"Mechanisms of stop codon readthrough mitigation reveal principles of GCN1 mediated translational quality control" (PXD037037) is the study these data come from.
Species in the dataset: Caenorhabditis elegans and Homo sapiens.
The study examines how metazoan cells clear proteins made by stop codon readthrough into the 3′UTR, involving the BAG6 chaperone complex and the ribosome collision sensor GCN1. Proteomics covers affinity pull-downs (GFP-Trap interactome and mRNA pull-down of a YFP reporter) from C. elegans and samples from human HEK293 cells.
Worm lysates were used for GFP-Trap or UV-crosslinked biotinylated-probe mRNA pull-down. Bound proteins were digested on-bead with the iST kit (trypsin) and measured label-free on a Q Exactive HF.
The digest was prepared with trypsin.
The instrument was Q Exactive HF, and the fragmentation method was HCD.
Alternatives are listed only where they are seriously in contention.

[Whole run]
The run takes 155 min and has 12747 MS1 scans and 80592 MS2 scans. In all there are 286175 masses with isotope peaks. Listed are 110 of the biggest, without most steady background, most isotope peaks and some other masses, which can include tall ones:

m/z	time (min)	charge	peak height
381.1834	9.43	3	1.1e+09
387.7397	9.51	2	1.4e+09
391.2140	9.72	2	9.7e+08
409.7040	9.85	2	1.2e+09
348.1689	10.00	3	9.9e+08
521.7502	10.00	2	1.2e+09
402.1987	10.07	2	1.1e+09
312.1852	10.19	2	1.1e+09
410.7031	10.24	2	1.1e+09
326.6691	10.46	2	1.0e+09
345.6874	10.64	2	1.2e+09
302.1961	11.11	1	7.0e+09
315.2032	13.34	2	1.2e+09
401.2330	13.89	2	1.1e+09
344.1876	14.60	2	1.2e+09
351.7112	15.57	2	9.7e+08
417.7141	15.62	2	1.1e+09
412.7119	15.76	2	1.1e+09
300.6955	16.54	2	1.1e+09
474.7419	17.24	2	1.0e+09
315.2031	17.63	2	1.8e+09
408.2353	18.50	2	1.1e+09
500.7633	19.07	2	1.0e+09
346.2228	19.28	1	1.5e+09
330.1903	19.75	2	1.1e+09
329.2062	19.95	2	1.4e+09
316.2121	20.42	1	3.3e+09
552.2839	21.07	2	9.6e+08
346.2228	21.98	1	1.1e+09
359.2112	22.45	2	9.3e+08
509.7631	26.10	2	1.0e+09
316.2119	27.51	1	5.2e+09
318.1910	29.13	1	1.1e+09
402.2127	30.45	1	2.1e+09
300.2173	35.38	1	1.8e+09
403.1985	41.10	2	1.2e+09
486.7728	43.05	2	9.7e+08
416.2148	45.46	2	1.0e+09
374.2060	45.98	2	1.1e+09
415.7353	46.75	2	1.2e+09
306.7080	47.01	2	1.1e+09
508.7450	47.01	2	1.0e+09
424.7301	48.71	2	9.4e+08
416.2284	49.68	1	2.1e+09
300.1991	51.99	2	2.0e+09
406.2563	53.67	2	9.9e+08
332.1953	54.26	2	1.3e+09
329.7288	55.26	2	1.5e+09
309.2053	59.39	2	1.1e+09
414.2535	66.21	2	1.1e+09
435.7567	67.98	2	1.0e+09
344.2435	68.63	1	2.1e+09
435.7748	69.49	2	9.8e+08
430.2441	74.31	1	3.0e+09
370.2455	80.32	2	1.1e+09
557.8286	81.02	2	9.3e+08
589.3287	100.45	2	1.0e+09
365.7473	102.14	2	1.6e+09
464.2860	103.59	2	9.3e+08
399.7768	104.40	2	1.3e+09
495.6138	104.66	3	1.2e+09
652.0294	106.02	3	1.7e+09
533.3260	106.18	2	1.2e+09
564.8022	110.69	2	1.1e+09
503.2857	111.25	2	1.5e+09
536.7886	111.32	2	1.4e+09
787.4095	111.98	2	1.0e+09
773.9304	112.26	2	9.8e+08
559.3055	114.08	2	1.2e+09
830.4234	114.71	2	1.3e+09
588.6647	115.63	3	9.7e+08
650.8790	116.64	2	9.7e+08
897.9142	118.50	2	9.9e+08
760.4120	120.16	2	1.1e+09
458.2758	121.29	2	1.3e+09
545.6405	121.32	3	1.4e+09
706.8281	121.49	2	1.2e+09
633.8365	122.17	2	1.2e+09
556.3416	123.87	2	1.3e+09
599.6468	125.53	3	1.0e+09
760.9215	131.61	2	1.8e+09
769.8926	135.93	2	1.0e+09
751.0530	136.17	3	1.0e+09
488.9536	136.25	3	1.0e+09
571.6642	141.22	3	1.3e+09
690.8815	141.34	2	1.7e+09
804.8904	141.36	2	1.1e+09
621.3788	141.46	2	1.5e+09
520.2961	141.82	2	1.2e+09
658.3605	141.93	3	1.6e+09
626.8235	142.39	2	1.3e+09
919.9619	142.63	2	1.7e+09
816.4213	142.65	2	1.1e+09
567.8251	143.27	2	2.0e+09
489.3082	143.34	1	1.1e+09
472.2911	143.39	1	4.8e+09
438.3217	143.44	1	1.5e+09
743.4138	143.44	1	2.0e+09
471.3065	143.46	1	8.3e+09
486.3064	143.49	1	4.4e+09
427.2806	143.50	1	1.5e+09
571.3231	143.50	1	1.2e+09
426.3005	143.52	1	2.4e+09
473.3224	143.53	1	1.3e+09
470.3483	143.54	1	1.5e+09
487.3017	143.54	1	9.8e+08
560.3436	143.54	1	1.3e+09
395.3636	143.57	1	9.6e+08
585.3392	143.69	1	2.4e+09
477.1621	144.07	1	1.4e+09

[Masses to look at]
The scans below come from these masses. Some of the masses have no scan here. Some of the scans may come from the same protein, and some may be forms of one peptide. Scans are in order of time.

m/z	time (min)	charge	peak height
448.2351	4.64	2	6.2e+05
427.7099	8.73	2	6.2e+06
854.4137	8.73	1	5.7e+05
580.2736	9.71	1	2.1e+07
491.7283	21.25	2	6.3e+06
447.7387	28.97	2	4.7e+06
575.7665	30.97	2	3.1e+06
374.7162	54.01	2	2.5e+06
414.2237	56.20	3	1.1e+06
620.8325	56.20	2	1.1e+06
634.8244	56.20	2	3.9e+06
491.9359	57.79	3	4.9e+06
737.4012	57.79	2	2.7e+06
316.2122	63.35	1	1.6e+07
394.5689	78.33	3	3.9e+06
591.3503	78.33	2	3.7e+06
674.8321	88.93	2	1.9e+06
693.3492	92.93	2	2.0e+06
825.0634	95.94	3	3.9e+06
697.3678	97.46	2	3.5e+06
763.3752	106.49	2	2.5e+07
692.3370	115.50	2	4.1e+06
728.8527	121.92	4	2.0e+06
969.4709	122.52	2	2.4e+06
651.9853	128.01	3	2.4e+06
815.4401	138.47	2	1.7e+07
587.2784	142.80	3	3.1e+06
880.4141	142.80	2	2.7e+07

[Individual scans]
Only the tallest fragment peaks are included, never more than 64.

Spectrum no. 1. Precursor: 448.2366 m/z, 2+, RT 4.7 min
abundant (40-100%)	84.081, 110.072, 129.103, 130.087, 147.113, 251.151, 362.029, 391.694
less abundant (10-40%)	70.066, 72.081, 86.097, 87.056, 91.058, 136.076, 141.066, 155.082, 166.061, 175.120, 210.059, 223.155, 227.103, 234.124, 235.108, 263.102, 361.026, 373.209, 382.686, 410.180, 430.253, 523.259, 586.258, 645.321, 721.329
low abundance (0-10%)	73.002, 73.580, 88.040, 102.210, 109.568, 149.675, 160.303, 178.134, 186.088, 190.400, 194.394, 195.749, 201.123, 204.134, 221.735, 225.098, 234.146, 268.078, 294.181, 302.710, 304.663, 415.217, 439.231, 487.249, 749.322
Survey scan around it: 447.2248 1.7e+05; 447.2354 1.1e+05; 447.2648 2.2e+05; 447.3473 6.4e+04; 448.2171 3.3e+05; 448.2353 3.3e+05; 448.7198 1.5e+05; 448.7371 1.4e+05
Candidates, best first:
  LHSANPEK (0.95)
Source protein: Signal recognition particle 9 kDa protein (ZK512.4, P34642)
Matched peaks:
m/z 147.113: y(1)+
m/z 373.209: y(3)+
m/z 487.249: y(4)+
m/z 645.321: y(6)+
m/z 391.694: y(7)++
m/z 251.151: b(2)+
m/z 523.259: b(5)+
m/z 129.103: y(1)-H2O+
m/z 130.087: y(1)-NH3+
m/z 382.686: y(7)-H2O++
m/z 223.155: a(2)+
m/z 439.231: prec-H2O++
m/z 186.088: int. AN
m/z 225.098: int. HS
m/z 227.103: int. PE
m/z 410.180: int. HSAN
m/z 70.066: imm. P
m/z 84.081: imm. K-NH3
m/z 86.097: imm. L/I
m/z 87.056: imm. N
m/z 110.072: imm. H

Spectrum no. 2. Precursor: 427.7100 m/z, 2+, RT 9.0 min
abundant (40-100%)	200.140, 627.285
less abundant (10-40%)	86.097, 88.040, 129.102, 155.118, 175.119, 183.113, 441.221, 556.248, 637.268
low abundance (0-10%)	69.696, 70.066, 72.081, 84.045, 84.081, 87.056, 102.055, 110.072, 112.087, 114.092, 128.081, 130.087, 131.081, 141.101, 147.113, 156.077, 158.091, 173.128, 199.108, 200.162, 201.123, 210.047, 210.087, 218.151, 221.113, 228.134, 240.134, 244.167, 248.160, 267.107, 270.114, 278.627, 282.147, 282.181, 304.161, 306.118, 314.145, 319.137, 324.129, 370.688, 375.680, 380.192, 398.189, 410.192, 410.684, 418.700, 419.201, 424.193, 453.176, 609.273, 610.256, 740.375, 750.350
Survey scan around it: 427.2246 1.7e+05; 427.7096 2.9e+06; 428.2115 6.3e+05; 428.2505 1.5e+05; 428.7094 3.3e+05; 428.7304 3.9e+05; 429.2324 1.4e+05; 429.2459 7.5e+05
Candidates, best first:
  NIADHER (0.99)
Source protein: Gelsolin-like protein 1 (gsnl-1, Q21253)
Matched peaks:
m/z 175.119: y(1)+
m/z 304.161: y(2)+
m/z 441.221: y(3)+
m/z 556.248: y(4)+
m/z 278.627: y(4)++
m/z 627.285: y(5)+
m/z 314.145: y(5)++
m/z 740.375: y(6)+
m/z 370.688: y(6)++
m/z 228.134: b(2)+
m/z 158.091: y(1)-NH3+
m/z 424.193: y(3)-NH3+
m/z 270.114: y(4)-NH3++
m/z 609.273: y(5)-H2O+
m/z 610.256: y(5)-NH3+
m/z 282.147: b(3)-NH3+
m/z 87.056: a(1)+
m/z 200.140: a(2)+
m/z 418.700: prec-H2O++
m/z 419.201: prec-NH3++
m/z 267.107: int. HE
m/z 324.129: int. ADH
m/z 453.176: int. ADHE
m/z 84.045: imm. E-H2O
m/z 86.097: imm. L/I
m/z 88.040: imm. D
m/z 102.055: imm. E
m/z 110.072: imm. H
m/z 112.087: imm. R-NH3

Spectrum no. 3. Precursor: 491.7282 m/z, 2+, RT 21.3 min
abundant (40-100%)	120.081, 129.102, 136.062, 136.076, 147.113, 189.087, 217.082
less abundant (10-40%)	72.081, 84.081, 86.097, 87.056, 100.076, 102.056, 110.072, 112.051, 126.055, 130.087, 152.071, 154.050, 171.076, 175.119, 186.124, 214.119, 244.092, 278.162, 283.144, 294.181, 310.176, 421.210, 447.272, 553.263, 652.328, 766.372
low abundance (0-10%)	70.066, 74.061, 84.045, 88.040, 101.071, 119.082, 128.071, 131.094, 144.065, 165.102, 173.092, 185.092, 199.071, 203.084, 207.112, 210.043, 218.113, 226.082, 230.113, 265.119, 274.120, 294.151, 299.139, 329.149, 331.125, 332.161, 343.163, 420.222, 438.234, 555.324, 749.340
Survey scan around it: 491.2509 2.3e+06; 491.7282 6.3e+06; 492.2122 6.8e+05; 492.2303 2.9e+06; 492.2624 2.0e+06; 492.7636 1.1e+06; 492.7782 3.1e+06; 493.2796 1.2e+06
Candidates, best first:
  SENVDQYK (0.99)
Source protein: Large ribosomal subunit protein mL50 (mrpl-50, Q22623)
Matched peaks:
m/z 147.113: y(1)+
m/z 310.176: y(2)+
m/z 438.234: y(3)+
m/z 553.263: y(4)+
m/z 652.328: y(5)+
m/z 766.372: y(6)+
m/z 217.082: b(2)+
m/z 331.125: b(3)+
m/z 129.102: y(1)-H2O+
m/z 130.087: y(1)-NH3+
m/z 420.222: y(3)-H2O+
m/z 421.210: y(3)-NH3+
m/z 749.340: y(6)-NH3+
m/z 199.071: b(2)-H2O+
m/z 189.087: a(2)+
m/z 343.163: int. ENV
m/z 72.081: imm. V
m/z 84.045: imm. E-H2O
m/z 84.081: imm. K-NH3
m/z 87.056: imm. N
m/z 88.040: imm. D
m/z 101.071: imm. Q
m/z 102.056: imm. E
m/z 136.076: imm. Y

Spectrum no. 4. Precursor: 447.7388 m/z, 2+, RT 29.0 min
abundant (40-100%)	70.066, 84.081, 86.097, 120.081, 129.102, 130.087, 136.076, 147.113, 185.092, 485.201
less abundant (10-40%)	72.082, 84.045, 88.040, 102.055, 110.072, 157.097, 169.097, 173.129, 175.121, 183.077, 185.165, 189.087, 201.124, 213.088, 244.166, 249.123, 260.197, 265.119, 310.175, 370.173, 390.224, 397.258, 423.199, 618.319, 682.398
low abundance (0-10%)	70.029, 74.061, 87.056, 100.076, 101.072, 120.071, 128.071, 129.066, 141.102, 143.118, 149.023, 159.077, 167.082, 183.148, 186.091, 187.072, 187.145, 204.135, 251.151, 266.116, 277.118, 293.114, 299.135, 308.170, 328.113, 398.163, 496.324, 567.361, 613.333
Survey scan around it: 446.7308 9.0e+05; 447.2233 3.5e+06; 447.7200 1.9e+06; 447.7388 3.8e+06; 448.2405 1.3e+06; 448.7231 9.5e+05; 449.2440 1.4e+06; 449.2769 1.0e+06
Candidates, best first:
  DPDAVHIK (0.99)
Source protein: Mitochondrial inner membrane protease subunit 2 (immp-2, Q9N371)
Matched peaks:
m/z 147.113: y(1)+
m/z 260.197: y(2)+
m/z 397.258: y(3)+
m/z 496.324: y(4)+
m/z 567.361: y(5)+
m/z 390.224: y(7)++
m/z 213.088: b(2)+
m/z 328.113: b(3)+
m/z 129.102: y(1)-H2O+
m/z 130.087: y(1)-NH3+
m/z 88.040: a(1)+
m/z 185.092: a(2)+
m/z 159.077: int. DA-CO
m/z 187.072: int. DA
m/z 251.151: int. HI
m/z 308.170: int. AVH
m/z 423.199: int. DAVH
m/z 70.066: imm. P
m/z 72.082: imm. V
m/z 84.081: imm. K-NH3
m/z 86.097: imm. L/I
m/z 110.072: imm. H

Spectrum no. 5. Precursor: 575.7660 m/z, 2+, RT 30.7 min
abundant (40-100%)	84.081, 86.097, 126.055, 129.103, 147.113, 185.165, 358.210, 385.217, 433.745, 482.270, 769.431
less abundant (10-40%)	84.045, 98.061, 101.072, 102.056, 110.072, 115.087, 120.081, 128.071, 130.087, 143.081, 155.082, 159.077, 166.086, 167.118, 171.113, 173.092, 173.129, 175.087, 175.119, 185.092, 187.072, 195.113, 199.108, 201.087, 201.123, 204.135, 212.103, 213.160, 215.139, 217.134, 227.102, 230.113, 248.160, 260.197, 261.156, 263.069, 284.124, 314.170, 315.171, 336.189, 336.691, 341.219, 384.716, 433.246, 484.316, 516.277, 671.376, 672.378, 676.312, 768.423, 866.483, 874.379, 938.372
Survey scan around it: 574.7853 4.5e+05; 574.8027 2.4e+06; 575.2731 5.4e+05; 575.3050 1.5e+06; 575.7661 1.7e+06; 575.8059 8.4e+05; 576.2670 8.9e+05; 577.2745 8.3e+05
Candidates, best first:
  VLDM[Oxidation]C[Carbamidomethyl]SAPGGK (0.99)
Source protein: 26S rRNA (cytosine-C(5))-methyltransferase nsun-1 (nsun-1, Q9TYV5)
Matched peaks:
m/z 147.113: y(1)+
m/z 204.135: y(2)+
m/z 261.156: y(3)+
m/z 358.210: y(4)+
m/z 516.277: y(6)+
m/z 676.312: y(7)+
m/z 938.372: y(9)+
m/z 213.160: b(2)+
m/z 129.103: y(1)-H2O+
m/z 130.087: y(1)-NH3+
m/z 874.379: y(9)-CH4SO+
m/z 185.165: a(2)+
m/z 212.103: int. PGG
m/z 84.081: imm. K-NH3
m/z 86.097: imm. L/I

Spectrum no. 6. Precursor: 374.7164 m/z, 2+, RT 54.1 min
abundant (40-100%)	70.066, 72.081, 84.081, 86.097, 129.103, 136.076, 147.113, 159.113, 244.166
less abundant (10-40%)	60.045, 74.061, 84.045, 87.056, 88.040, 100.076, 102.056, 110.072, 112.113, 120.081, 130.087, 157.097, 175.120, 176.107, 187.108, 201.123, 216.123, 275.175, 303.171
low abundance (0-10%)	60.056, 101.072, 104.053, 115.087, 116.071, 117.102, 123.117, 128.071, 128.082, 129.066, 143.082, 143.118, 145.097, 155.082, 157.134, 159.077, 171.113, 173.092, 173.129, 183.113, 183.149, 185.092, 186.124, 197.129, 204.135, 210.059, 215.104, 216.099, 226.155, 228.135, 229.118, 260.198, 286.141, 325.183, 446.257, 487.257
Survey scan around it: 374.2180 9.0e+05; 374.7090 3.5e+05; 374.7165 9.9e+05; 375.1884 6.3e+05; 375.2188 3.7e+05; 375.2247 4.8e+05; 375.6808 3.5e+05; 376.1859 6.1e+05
Candidates, best first: unidentified

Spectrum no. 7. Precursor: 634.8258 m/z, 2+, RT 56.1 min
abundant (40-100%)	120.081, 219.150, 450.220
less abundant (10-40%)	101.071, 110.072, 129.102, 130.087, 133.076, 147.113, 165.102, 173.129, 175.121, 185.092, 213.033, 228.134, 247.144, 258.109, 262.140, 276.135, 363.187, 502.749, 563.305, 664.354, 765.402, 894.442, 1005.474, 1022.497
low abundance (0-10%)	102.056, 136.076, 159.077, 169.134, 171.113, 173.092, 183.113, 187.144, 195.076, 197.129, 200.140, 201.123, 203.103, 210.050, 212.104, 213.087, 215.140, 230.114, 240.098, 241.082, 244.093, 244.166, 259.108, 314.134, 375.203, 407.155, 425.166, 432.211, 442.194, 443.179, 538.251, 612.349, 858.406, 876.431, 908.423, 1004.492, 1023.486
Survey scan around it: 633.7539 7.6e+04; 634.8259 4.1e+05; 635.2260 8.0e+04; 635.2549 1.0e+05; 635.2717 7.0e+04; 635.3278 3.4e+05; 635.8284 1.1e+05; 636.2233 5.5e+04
Candidates, best first:
  VFQETTISTDK (0.99)
Source protein: Ribosomal RNA processing protein 1 homolog (rrp-1, Q18674)
Matched peaks:
m/z 147.113: y(1)+
m/z 262.140: y(2)+
m/z 363.187: y(3)+
m/z 450.220: y(4)+
m/z 563.305: y(5)+
m/z 664.354: y(6)+
m/z 765.402: y(7)+
m/z 894.442: y(8)+
m/z 1022.497: y(9)+
m/z 247.144: b(2)+
m/z 375.203: b(3)+
m/z 129.102: y(1)-H2O+
m/z 130.087: y(1)-NH3+
m/z 432.211: y(4)-H2O+
m/z 876.431: y(8)-H2O+
m/z 1004.492: y(9)-H2O+
m/z 1005.474: y(9)-NH3+
m/z 502.749: y(9)-H2O++
m/z 219.150: a(2)+
m/z 173.129: int. IS-CO
m/z 183.113: int. IS-H2O
m/z 185.092: int. TT-H2O
m/z 187.144: int. TI-CO
m/z 197.129: int. TI-H2O
m/z 201.123: int. IS
m/z 203.103: int. TT
m/z 215.140: int. TI
m/z 230.114: int. QE-CO
m/z 240.098: int. QE-H2O
m/z 258.109: int. QE
m/z 276.135: int. FQ
m/z 101.071: imm. Q
m/z 102.056: imm. E
m/z 120.081: imm. F

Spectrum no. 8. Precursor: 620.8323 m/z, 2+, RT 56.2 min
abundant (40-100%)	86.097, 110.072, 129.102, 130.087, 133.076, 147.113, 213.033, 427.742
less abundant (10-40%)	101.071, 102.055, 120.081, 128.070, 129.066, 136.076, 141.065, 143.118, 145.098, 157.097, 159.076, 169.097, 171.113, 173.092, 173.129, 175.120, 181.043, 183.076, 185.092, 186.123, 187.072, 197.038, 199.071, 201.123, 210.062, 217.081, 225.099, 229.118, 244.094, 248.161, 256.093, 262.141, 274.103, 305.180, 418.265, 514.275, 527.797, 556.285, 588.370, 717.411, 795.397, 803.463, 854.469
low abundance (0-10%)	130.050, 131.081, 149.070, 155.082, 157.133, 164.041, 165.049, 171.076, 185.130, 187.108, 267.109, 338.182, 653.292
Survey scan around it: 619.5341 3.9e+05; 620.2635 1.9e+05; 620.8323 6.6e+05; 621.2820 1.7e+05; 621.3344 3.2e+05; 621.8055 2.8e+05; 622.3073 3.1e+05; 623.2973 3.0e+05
Candidates, best first:
  GESLHEGLLGTK (0.99)
Source protein: Transmembrane protein 50A (CELE_Y74C10AL.2, Q9N2X7)
Matched peaks:
m/z 147.113: y(1)+
m/z 248.161: y(2)+
m/z 305.180: y(3)+
m/z 418.265: y(4)+
m/z 588.370: y(6)+
m/z 717.411: y(7)+
m/z 854.469: y(8)+
m/z 427.742: y(8)++
m/z 527.797: y(10)++
m/z 187.072: b(2)+
m/z 274.103: b(3)+
m/z 653.292: b(6)+
m/z 129.102: y(1)-H2O+
m/z 130.087: y(1)-NH3+
m/z 256.093: b(3)-H2O+
m/z 159.076: a(2)+
m/z 338.182: int. SLH
m/z 86.097: imm. L/I
m/z 102.055: imm. E
m/z 110.072: imm. H

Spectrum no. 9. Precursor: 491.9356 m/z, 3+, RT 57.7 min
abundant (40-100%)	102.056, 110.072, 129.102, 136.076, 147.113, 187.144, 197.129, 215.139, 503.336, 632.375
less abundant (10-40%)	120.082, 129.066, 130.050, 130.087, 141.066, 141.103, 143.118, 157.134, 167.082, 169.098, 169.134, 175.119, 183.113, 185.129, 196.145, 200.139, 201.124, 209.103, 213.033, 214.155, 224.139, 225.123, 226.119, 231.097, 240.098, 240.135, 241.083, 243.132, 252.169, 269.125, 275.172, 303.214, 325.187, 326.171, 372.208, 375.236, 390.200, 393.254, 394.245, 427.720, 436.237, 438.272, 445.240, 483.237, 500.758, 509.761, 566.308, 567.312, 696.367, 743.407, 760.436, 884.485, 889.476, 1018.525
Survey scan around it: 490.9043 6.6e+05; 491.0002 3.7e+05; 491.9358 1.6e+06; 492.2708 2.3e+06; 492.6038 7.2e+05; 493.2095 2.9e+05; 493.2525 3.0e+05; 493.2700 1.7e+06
Candidates, best first:
  QLTLEEQESLRK (0.99)
Source protein: Large ribosomal subunit protein mL50 (mrpl-50, Q22623)
Matched peaks:
m/z 147.113: y(1)+
m/z 303.214: y(2)+
m/z 503.336: y(4)+
m/z 252.169: y(4)++
m/z 632.375: y(5)+
m/z 760.436: y(6)+
m/z 889.476: y(7)+
m/z 445.240: y(7)++
m/z 1018.525: y(8)+
m/z 509.761: y(8)++
m/z 566.308: y(9)++
m/z 129.102: y(1)-H2O+
m/z 130.087: y(1)-NH3+
m/z 200.139: y(3)-NH3++
m/z 743.407: y(6)-NH3+
m/z 372.208: y(6)-NH3++
m/z 436.237: y(7)-H2O++
m/z 500.758: y(8)-H2O++
m/z 224.139: b(2)-H2O+
m/z 225.123: b(2)-NH3+
m/z 325.187: b(3)-H2O+
m/z 326.171: b(3)-NH3+
m/z 438.272: b(4)-H2O+
m/z 567.312: b(5)-H2O+
m/z 696.367: b(6)-H2O+
m/z 214.155: a(2)+
m/z 102.056: imm. E

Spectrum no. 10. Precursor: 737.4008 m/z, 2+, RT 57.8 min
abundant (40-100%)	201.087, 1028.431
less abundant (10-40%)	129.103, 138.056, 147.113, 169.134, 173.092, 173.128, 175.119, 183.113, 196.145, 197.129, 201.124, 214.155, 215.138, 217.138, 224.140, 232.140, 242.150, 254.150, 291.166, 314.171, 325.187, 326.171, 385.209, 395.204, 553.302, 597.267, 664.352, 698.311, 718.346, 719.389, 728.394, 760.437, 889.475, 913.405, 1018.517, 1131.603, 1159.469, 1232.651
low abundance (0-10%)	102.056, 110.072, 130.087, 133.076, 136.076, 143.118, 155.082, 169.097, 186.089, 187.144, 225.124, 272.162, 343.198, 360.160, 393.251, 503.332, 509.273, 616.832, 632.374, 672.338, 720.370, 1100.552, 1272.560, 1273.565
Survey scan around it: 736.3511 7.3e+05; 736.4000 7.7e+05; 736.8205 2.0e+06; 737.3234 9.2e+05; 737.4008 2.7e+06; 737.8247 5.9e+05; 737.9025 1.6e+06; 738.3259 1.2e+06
Same neutral mass as scan 9, at another charge and at about the same time. Shared peaks include that scan's y(1)+, y(4)+, y(5)+, y(6)+, y(7)+ and y(8)+.
Candidates, best first:
  QLTLEEQESLRK (0.99)
Source protein: Large ribosomal subunit protein mL50 (mrpl-50, Q22623)
Matched peaks:
m/z 147.113: y(1)+
m/z 503.332: y(4)+
m/z 632.374: y(5)+
m/z 760.437: y(6)+
m/z 889.475: y(7)+
m/z 1018.517: y(8)+
m/z 1131.603: y(9)+
m/z 1232.651: y(10)+
m/z 616.832: y(10)++
m/z 242.150: b(2)+
m/z 343.198: b(3)+
m/z 664.352: b(11)++
m/z 129.103: y(1)-H2O+
m/z 130.087: y(1)-NH3+
m/z 224.140: b(2)-H2O+
m/z 225.124: b(2)-NH3+
m/z 325.187: b(3)-H2O+
m/z 326.171: b(3)-NH3+
m/z 214.155: a(2)+
m/z 728.394: prec-H2O++
m/z 102.056: imm. E
Another precursor seems to contribute: AELMDSQTSDYGR (2+, m/z 736.82): y(1)+ 175.119, b(2)+ 201.087, y(2)+ 232.140, b(3)+ 314.171, y(3)+ 395.204, y(5)+ 597.267, y(6)+ 698.311, y(8)+ 913.405, y(9)+ 1028.431, y(10)+ 1159.469, y(11)+ 1272.560

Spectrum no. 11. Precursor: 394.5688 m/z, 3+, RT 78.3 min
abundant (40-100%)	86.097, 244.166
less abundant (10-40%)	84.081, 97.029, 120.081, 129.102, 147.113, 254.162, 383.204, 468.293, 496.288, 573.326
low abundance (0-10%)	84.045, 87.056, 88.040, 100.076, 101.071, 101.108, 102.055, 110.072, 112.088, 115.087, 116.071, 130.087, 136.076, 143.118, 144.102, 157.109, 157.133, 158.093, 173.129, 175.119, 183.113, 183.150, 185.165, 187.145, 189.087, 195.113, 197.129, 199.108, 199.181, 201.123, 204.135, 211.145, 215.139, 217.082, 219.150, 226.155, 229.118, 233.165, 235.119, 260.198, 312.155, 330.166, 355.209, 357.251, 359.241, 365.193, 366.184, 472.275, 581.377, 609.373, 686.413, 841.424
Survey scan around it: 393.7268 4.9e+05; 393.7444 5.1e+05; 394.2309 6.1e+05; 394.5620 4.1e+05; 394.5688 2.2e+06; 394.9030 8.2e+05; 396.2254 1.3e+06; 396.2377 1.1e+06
Candidates, best first:
  RPELITDIPK (0.99)
Source protein: Mitochondrial inner membrane protease subunit 2 (immp-2, Q9N371)
Matched peaks:
m/z 147.113: y(1)+
m/z 244.166: y(2)+
m/z 357.251: y(3)+
m/z 472.275: y(4)+
m/z 573.326: y(5)+
m/z 686.413: y(6)+
m/z 254.162: b(2)+
m/z 383.204: b(3)+
m/z 496.288: b(4)+
m/z 609.373: b(5)+
m/z 129.102: y(1)-H2O+
m/z 130.087: y(1)-NH3+
m/z 226.155: y(2)-H2O+
m/z 365.193: b(3)-H2O+
m/z 355.209: a(3)+
m/z 468.293: a(4)+
m/z 581.377: a(5)+
m/z 183.150: int. IP-CO
m/z 187.145: int. IT-CO
m/z 189.087: int. TD-CO
m/z 197.129: int. IT-H2O
m/z 201.123: int. DI-CO
m/z 211.145: int. IP
m/z 215.139: int. IT
m/z 217.082: int. TD
m/z 229.118: int. DI
m/z 312.155: int. ITD-H2O
m/z 330.166: int. ITD
m/z 84.045: imm. E-H2O
m/z 84.081: imm. K-NH3
m/z 86.097: imm. L/I
m/z 88.040: imm. D
m/z 101.108: imm. K
m/z 102.055: imm. E
m/z 112.088: imm. R-NH3

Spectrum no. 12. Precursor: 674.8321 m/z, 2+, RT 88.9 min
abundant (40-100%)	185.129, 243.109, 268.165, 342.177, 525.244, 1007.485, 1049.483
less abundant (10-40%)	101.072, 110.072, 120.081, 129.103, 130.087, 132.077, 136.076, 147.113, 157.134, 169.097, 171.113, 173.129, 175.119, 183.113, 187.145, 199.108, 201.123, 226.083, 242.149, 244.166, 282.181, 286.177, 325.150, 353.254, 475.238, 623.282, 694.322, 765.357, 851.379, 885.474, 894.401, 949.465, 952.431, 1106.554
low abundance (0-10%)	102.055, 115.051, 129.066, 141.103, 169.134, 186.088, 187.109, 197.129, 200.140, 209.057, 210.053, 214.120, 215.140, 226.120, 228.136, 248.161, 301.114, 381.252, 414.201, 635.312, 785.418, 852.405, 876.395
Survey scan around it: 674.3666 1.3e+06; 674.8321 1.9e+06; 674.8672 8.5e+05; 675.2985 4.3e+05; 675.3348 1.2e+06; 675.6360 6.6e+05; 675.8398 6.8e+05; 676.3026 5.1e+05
Candidates, best first: unassigned

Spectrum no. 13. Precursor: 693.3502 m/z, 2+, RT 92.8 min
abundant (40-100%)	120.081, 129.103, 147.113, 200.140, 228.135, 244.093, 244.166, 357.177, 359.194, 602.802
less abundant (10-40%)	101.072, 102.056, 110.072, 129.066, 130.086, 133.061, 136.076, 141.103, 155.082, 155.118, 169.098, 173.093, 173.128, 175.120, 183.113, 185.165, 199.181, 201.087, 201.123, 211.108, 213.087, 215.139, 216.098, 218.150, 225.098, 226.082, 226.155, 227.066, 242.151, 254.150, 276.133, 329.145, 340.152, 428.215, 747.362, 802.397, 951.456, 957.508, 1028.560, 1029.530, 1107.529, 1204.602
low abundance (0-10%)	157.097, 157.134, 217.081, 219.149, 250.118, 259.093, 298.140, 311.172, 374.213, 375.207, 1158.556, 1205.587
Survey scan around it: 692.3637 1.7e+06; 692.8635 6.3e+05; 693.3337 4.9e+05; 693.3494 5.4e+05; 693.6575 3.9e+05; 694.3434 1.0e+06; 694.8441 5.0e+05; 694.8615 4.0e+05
Candidates, best first:
  NLENLSENLDPK (0.99)
Source protein: Geranylgeranyl transferase type-2 subunit alpha (CELE_M57.2, Q9TYY0)
Matched peaks:
m/z 147.113: y(1)+
m/z 244.166: y(2)+
m/z 359.194: y(3)+
m/z 802.397: y(7)+
m/z 1029.530: y(9)+
m/z 1158.556: y(10)+
m/z 228.135: b(2)+
m/z 357.177: b(3)+
m/z 129.103: y(1)-H2O+
m/z 130.086: y(1)-NH3+
m/z 226.155: y(2)-H2O+
m/z 211.108: b(2)-NH3+
m/z 340.152: b(3)-NH3+
m/z 200.140: a(2)+
m/z 102.056: imm. E

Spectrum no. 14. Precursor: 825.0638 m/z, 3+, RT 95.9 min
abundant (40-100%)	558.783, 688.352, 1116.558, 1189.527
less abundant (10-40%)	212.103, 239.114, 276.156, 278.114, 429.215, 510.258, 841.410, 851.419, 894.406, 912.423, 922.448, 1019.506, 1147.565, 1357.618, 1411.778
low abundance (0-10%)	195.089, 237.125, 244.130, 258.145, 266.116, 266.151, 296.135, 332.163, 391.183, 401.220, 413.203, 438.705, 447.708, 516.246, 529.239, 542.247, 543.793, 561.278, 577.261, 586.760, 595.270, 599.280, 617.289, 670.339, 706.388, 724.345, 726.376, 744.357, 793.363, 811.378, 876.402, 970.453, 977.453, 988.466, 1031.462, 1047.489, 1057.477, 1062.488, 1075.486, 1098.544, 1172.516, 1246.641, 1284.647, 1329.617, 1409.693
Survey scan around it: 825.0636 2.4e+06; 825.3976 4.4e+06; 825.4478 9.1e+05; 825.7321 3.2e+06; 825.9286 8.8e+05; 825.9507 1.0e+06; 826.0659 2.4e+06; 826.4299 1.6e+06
Candidates, best first:
  ASHPPAYSTYNPAPPAYPSLDEK (0.99)
Source protein: Protein Skeletor (CELE_F20D1.3, Q93535)
Matched peaks:
m/z 276.156: y(2)+
m/z 391.183: y(3)+
m/z 688.352: y(6)+
m/z 851.419: y(7)+
m/z 922.448: y(8)+
m/z 1019.506: y(9)+
m/z 510.258: y(9)++
m/z 1116.558: y(10)+
m/z 558.783: y(10)++
m/z 1284.647: y(12)+
m/z 296.135: b(3)+
m/z 561.278: b(6)+
m/z 724.345: b(7)+
m/z 811.378: b(8)+
m/z 912.423: b(9)+
m/z 1075.486: b(10)+
m/z 1189.527: b(11)+
m/z 595.270: b(11)++
m/z 1357.618: b(13)+
m/z 258.145: y(2)-H2O+
m/z 670.339: y(6)-H2O+
m/z 1098.544: y(10)-H2O+
m/z 793.363: b(8)-H2O+
m/z 894.406: b(9)-H2O+
m/z 447.708: b(9)-H2O++
m/z 1057.477: b(10)-H2O+
m/z 529.239: b(10)-H2O++
m/z 586.760: b(11)-NH3++
m/z 1047.489: a(10)+
m/z 1329.617: a(13)+
m/z 212.103: int. NP
m/z 266.151: int. PPA
m/z 278.114: int. YN
m/z 332.163: int. PAY
m/z 413.203: int. PSLD
m/z 429.215: int. PPAY
m/z 516.246: int. PPAYS
m/z 542.247: int. PSLDE

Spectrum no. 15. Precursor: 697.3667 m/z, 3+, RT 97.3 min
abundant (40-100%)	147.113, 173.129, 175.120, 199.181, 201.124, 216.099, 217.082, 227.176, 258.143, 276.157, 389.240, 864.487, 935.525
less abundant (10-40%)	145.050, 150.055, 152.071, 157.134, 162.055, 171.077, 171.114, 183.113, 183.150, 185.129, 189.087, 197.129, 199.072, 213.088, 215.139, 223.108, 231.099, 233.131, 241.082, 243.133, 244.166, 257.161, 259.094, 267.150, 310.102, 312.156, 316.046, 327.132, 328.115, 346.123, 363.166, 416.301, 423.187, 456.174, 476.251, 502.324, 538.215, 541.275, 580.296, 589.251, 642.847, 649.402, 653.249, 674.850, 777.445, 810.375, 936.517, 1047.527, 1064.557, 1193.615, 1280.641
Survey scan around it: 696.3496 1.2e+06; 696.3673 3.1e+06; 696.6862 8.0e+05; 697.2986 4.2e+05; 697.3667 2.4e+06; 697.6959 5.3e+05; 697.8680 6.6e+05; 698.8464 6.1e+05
Candidates, best first: unassigned

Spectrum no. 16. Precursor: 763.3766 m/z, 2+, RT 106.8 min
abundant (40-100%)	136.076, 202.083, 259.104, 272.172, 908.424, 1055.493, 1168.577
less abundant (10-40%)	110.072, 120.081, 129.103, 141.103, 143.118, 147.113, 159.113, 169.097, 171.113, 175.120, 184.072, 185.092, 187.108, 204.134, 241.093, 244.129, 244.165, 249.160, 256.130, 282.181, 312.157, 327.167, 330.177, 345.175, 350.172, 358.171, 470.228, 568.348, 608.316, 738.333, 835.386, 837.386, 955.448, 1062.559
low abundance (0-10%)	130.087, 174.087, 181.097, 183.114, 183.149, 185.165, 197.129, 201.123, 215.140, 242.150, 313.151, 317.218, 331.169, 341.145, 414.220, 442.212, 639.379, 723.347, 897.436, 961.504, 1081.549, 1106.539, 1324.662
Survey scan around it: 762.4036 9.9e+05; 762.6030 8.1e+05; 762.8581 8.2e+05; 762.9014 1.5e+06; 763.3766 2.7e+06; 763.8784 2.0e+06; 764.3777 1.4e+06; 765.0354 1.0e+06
Candidates, best first:
  NSGVLFANDANFTR (0.99)
Source protein: 26S rRNA (cytosine-C(5))-methyltransferase nsun-1 (nsun-1, Q9TYV5)
Matched peaks:
m/z 175.120: y(1)+
m/z 608.316: y(5)+
m/z 723.347: y(6)+
m/z 837.386: y(7)+
m/z 908.424: y(8)+
m/z 1055.493: y(9)+
m/z 1168.577: y(10)+
m/z 1324.662: y(12)+
m/z 202.083: b(2)+
m/z 259.104: b(3)+
m/z 358.171: b(4)+
m/z 184.072: b(2)-H2O+
m/z 241.093: b(3)-H2O+
m/z 341.145: b(4)-NH3+
m/z 174.087: a(2)+
m/z 330.177: a(4)+
m/z 244.129: int. SGV
m/z 120.081: imm. F

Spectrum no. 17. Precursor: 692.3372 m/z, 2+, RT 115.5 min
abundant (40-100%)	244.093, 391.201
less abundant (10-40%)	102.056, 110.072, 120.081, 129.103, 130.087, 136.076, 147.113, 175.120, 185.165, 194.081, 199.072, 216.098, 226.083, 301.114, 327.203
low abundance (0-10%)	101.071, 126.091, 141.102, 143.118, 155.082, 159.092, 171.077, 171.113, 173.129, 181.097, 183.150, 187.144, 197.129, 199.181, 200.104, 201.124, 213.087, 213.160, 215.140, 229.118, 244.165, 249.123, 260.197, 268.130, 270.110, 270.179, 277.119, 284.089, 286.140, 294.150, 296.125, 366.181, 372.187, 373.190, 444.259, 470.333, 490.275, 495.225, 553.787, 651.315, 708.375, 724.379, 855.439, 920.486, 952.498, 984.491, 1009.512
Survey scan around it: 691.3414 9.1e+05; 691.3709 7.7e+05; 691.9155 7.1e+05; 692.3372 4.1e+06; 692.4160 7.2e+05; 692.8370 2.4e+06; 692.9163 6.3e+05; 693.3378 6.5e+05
Candidates, best first:
  NEGVEFFAVPM[Oxidation]K (0.99)
Source protein: Phosphatidylglycerophosphatase and protein-tyrosine phosphatase 1 (CELE_F28C6.8, I2HA91)
Matched peaks:
m/z 147.113: y(1)+
m/z 294.150: y(2)+
m/z 391.201: y(3)+
m/z 490.275: y(4)+
m/z 708.375: y(6)+
m/z 855.439: y(7)+
m/z 984.491: y(8)+
m/z 244.093: b(2)+
m/z 301.114: b(3)+
m/z 129.103: y(1)-H2O+
m/z 130.087: y(1)-NH3+
m/z 277.119: y(2)-NH3+
m/z 327.203: y(3)-CH4SO+
m/z 373.190: y(3)-H2O+
m/z 920.486: y(8)-CH4SO+
m/z 226.083: b(2)-H2O+
m/z 284.089: b(3)-NH3+
m/z 216.098: a(2)+
m/z 143.118: int. AV-CO
m/z 171.113: int. AV
m/z 197.129: int. VP
m/z 201.124: int. VE-CO
m/z 229.118: int. VE
m/z 268.130: int. EGV-H2O
m/z 286.140: int. EGV
m/z 366.181: int. FFA
m/z 495.225: int. EFFA
m/z 102.056: imm. E
m/z 120.081: imm. F

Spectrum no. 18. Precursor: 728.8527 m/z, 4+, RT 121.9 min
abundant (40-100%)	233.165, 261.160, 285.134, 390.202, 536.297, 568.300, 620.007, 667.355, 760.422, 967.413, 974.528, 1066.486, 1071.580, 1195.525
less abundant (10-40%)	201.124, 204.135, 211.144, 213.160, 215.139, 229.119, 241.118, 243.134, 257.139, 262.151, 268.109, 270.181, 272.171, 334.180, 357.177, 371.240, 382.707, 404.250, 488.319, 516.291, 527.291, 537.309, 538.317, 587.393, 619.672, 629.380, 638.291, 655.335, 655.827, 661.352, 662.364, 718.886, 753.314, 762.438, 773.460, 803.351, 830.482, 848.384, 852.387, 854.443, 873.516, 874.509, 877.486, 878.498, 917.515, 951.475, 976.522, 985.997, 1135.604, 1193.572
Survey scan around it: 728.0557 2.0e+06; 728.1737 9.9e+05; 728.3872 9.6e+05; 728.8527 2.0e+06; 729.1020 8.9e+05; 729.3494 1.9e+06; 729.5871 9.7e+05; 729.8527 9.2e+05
Candidates, best first:
  FHPEDTHMYHGGITAFPGSGGEVLSLR (0.90)
Source protein: Large ribosomal subunit protein mL50 (mrpl-50, Q22623)
Matched peaks:
m/z 488.319: y(4)+
m/z 587.393: y(5)+
m/z 773.460: y(7)+
m/z 830.482: y(8)+
m/z 917.515: y(9)+
m/z 974.528: y(10)+
m/z 1071.580: y(11)+
m/z 536.297: y(11)++
m/z 285.134: b(2)+
m/z 527.291: y(11)-H2O++
m/z 803.351: b(14)-H2O++
m/z 257.139: a(2)+

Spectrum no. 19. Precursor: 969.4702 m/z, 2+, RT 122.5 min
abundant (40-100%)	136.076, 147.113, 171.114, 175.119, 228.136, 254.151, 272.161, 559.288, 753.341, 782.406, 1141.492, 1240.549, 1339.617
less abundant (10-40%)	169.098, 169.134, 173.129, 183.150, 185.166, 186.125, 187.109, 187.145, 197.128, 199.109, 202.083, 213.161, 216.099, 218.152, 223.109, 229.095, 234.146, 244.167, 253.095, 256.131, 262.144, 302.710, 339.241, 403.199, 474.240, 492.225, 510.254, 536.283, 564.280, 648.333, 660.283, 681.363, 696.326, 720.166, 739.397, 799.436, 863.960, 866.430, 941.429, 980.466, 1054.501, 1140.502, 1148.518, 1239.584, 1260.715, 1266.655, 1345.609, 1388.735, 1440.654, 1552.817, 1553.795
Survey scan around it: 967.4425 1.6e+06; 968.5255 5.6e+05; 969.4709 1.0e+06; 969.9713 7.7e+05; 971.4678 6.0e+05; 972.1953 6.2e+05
Candidates, best first:
  LGVNNTVVC[Carbamidomethyl]N[Deamidated]LGGEEFSK (0.85)
Source protein: 26S rRNA (cytosine-C(5))-methyltransferase nsun-1 (nsun-1, Q9TYV5)
Matched peaks:
m/z 147.113: y(1)+
m/z 234.146: y(2)+
m/z 510.254: y(4)+
m/z 696.326: y(6)+
m/z 753.341: y(7)+
m/z 866.430: y(8)+
m/z 1141.492: y(10)+
m/z 1240.549: y(11)+
m/z 1339.617: y(12)+
m/z 1440.654: y(13)+
m/z 171.114: b(2)+
m/z 681.363: b(7)-NH3+
m/z 1054.501: b(10)-H2O+
m/z 228.136: int. LGG

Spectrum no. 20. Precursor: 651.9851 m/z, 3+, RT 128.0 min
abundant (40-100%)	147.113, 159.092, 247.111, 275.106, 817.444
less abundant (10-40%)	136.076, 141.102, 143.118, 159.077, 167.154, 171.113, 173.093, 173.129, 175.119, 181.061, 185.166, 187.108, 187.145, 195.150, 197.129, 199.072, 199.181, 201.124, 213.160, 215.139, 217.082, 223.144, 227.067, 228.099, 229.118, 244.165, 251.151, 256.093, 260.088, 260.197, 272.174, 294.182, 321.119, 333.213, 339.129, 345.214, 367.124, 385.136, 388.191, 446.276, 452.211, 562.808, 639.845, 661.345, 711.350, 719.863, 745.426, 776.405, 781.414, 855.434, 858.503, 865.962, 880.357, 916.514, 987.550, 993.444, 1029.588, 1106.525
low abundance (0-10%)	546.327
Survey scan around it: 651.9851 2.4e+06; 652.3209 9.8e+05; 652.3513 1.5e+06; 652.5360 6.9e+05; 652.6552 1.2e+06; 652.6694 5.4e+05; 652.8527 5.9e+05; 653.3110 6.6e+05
Candidates, best first:
  EDGTLC[Carbamidomethyl]GPHEIGELWIK (0.99)
Source protein: Acyl-CoA synthetase 7 (acs-7, Q17577)
Matched peaks:
m/z 147.113: y(1)+
m/z 260.197: y(2)+
m/z 446.276: y(3)+
m/z 745.426: y(6)+
m/z 858.503: y(7)+
m/z 987.550: y(8)+
m/z 562.808: y(9)++
m/z 639.845: y(11)++
m/z 719.863: y(12)++
m/z 776.405: y(13)++
m/z 855.434: y(15)++
m/z 711.350: y(12)-NH3++
m/z 227.067: b(2)-H2O+
m/z 385.136: b(4)-H2O+
m/z 217.082: a(2)+
m/z 159.092: imm. W

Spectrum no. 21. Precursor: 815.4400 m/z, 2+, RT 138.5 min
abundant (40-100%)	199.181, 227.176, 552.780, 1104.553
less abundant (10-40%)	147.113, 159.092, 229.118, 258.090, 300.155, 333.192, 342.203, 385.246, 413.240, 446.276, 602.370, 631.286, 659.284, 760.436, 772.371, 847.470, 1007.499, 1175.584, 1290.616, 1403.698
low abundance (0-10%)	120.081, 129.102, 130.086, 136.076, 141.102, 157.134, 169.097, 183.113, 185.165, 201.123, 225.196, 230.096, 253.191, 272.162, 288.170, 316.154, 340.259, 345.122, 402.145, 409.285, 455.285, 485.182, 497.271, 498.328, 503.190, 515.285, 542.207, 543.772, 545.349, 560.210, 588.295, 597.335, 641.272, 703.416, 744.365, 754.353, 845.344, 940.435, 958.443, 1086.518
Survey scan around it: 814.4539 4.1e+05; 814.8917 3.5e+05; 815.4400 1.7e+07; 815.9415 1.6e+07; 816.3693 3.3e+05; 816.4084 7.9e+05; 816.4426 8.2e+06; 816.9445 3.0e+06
Candidates, best first:
  ILLDAPC[Carbamidomethyl]SGTGVIWK (0.99)
Source protein: 26S rRNA (cytosine-C(5))-methyltransferase nsun-1 (nsun-1, Q9TYV5)
Matched peaks:
m/z 147.113: y(1)+
m/z 333.192: y(2)+
m/z 446.276: y(3)+
m/z 545.349: y(4)+
m/z 602.370: y(5)+
m/z 703.416: y(6)+
m/z 760.436: y(7)+
m/z 847.470: y(8)+
m/z 1007.499: y(9)+
m/z 1104.553: y(10)+
m/z 552.780: y(10)++
m/z 1175.584: y(11)+
m/z 588.295: y(11)++
m/z 1290.616: y(12)+
m/z 1403.698: y(13)+
m/z 227.176: b(2)+
m/z 340.259: b(3)+
m/z 455.285: b(4)+
m/z 129.102: y(1)-H2O+
m/z 130.086: y(1)-NH3+
m/z 543.772: y(10)-H2O++
m/z 199.181: a(2)+
m/z 141.102: int. AP-CO
m/z 169.097: int. AP
m/z 201.123: int. LD-CO
m/z 229.118: int. LD
m/z 230.096: int. PC[Carbamidomethyl]-CO
m/z 258.090: int. PC[Carbamidomethyl]
m/z 300.155: int. LDA
m/z 342.203: int. LLD
m/z 345.122: int. PC[Carbamidomethyl]S
m/z 402.145: int. PC[Carbamidomethyl]SG
m/z 413.240: int. LLDA
m/z 503.190: int. PC[Carbamidomethyl]SGT
m/z 560.210: int. PC[Carbamidomethyl]SGTG
m/z 159.092: imm. W

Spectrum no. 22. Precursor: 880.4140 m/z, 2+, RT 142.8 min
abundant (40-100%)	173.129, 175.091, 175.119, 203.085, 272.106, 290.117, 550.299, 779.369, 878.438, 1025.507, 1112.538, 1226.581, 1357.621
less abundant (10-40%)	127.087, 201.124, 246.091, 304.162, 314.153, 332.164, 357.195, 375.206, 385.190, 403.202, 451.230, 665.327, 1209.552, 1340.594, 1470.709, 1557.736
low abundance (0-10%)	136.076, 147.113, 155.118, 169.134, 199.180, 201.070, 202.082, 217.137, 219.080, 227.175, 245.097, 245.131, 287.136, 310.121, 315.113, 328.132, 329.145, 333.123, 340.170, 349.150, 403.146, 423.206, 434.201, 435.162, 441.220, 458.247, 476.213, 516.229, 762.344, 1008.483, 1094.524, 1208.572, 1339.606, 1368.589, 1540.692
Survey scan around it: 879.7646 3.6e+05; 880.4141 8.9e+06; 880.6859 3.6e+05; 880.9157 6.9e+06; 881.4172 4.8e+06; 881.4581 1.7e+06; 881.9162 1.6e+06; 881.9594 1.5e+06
Candidates, best first:
  AMSIMNSFVNDVFER (0.99)
Source protein: Probable histone H2B 3 (his-41, Q27484) (or a close relative)
Matched peaks:
m/z 175.119: y(1)+
m/z 304.162: y(2)+
m/z 451.230: y(3)+
m/z 550.299: y(4)+
m/z 665.327: y(5)+
m/z 779.369: y(6)+
m/z 878.438: y(7)+
m/z 1025.507: y(8)+
m/z 1112.538: y(9)+
m/z 1226.581: y(10)+
m/z 1357.621: y(11)+
m/z 1470.709: y(12)+
m/z 1557.736: y(13)+
m/z 203.085: b(2)+
m/z 290.117: b(3)+
m/z 403.202: b(4)+
m/z 287.136: y(2)-NH3+
m/z 434.201: y(3)-NH3+
m/z 762.344: y(6)-NH3+
m/z 1008.483: y(8)-NH3+
m/z 1094.524: y(9)-H2O+
m/z 1208.572: y(10)-H2O+
m/z 1209.552: y(10)-NH3+
m/z 1339.606: y(11)-H2O+
m/z 1340.594: y(11)-NH3+
m/z 272.106: b(3)-H2O+
m/z 385.190: b(4)-H2O+
m/z 516.229: b(5)-H2O+
m/z 175.091: a(2)+
m/z 375.206: a(4)+
m/z 173.129: int. SI-CO
m/z 201.070: int. MS-H2O
m/z 201.124: int. SI
m/z 202.082: int. NS
m/z 217.137: int. IM-CO
m/z 219.080: int. MS
m/z 245.131: int. IM
m/z 246.091: int. MN
m/z 314.153: int. MSI-H2O
m/z 315.113: int. MNS-H2O
m/z 329.145: int. VND
m/z 332.164: int. MSI
m/z 333.123: int. MNS
m/z 349.150: int. NSF
m/z 476.213: int. FVND

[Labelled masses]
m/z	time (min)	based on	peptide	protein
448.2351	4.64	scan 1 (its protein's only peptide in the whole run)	LHSANPEK	ZK512.4 (rests on one peptide)
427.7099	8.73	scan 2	NIADHER	gsnl-1
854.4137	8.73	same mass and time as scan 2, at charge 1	NIADHER	gsnl-1
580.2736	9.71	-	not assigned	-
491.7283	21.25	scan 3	SENVDQYK	mrpl-50
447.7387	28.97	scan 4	DPDAVHIK	immp-2
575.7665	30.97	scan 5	VLDM[Oxidation]C[Carbamidomethyl]SAPGGK	nsun-1
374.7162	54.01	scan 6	not assigned	-
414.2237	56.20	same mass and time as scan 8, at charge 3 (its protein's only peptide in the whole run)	GESLHEGLLGTK	Transmembrane protein 50A (Q9N2X7) (rests on one peptide)
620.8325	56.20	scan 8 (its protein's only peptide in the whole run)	GESLHEGLLGTK	Transmembrane protein 50A (Q9N2X7) (rests on one peptide)
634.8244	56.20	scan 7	VFQETTISTDK	rrp-1
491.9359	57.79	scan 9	QLTLEEQESLRK	mrpl-50
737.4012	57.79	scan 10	QLTLEEQESLRK	mrpl-50
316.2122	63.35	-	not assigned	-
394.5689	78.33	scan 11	RPELITDIPK	immp-2
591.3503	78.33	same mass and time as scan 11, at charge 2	RPELITDIPK	immp-2
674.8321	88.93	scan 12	not assigned	-
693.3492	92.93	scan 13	NLENLSENLDPK	Geranylgeranyl transferase type-2 subunit alpha (Q9TYY0)
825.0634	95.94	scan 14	ASHPPAYSTYNPAPPAYPSLDEK	Protein Skeletor (Q93535)
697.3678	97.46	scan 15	not assigned	-
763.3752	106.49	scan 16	NSGVLFANDANFTR	nsun-1
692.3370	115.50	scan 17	NEGVEFFAVPM[Oxidation]K	Phosphatidylglycerophosphatase and protein-tyrosine phosphatase 1 (I2HA91)
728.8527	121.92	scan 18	FHPEDTHMYHGGITAFPGSGGEVLSLR	mrpl-50
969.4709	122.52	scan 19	LGVNNTVVC[Carbamidomethyl]N[Deamidated]LGGEEFSK	nsun-1
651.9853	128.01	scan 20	EDGTLC[Carbamidomethyl]GPHEIGELWIK	acs-7
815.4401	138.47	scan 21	ILLDAPC[Carbamidomethyl]SGTGVIWK	nsun-1
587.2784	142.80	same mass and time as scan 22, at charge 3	AMSIMNSFVNDVFER	his-41 (or a close relative)
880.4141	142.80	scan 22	AMSIMNSFVNDVFER	his-41 (or a close relative)

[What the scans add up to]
- Scans 3, 9, 10 and 18: 3 peptides of Large ribosomal subunit protein mL50 (mrpl-50, Q22623). These scans cover residues 31-42, 117-124 and 198-224 of its 285 residues.
- Scans 4 and 11: 2 peptides of Mitochondrial inner membrane protease subunit 2 (immp-2, Q9N371). These scans cover residues 75-82 and 97-106 of its 152 residues.
- Scans 5, 16, 19 and 21: 4 peptides of 26S rRNA (cytosine-C(5))-methyltransferase nsun-1 (nsun-1, Q9TYV5). These scans cover residues 309-319, 329-342, 353-370 and 379-393 of its 664 residues.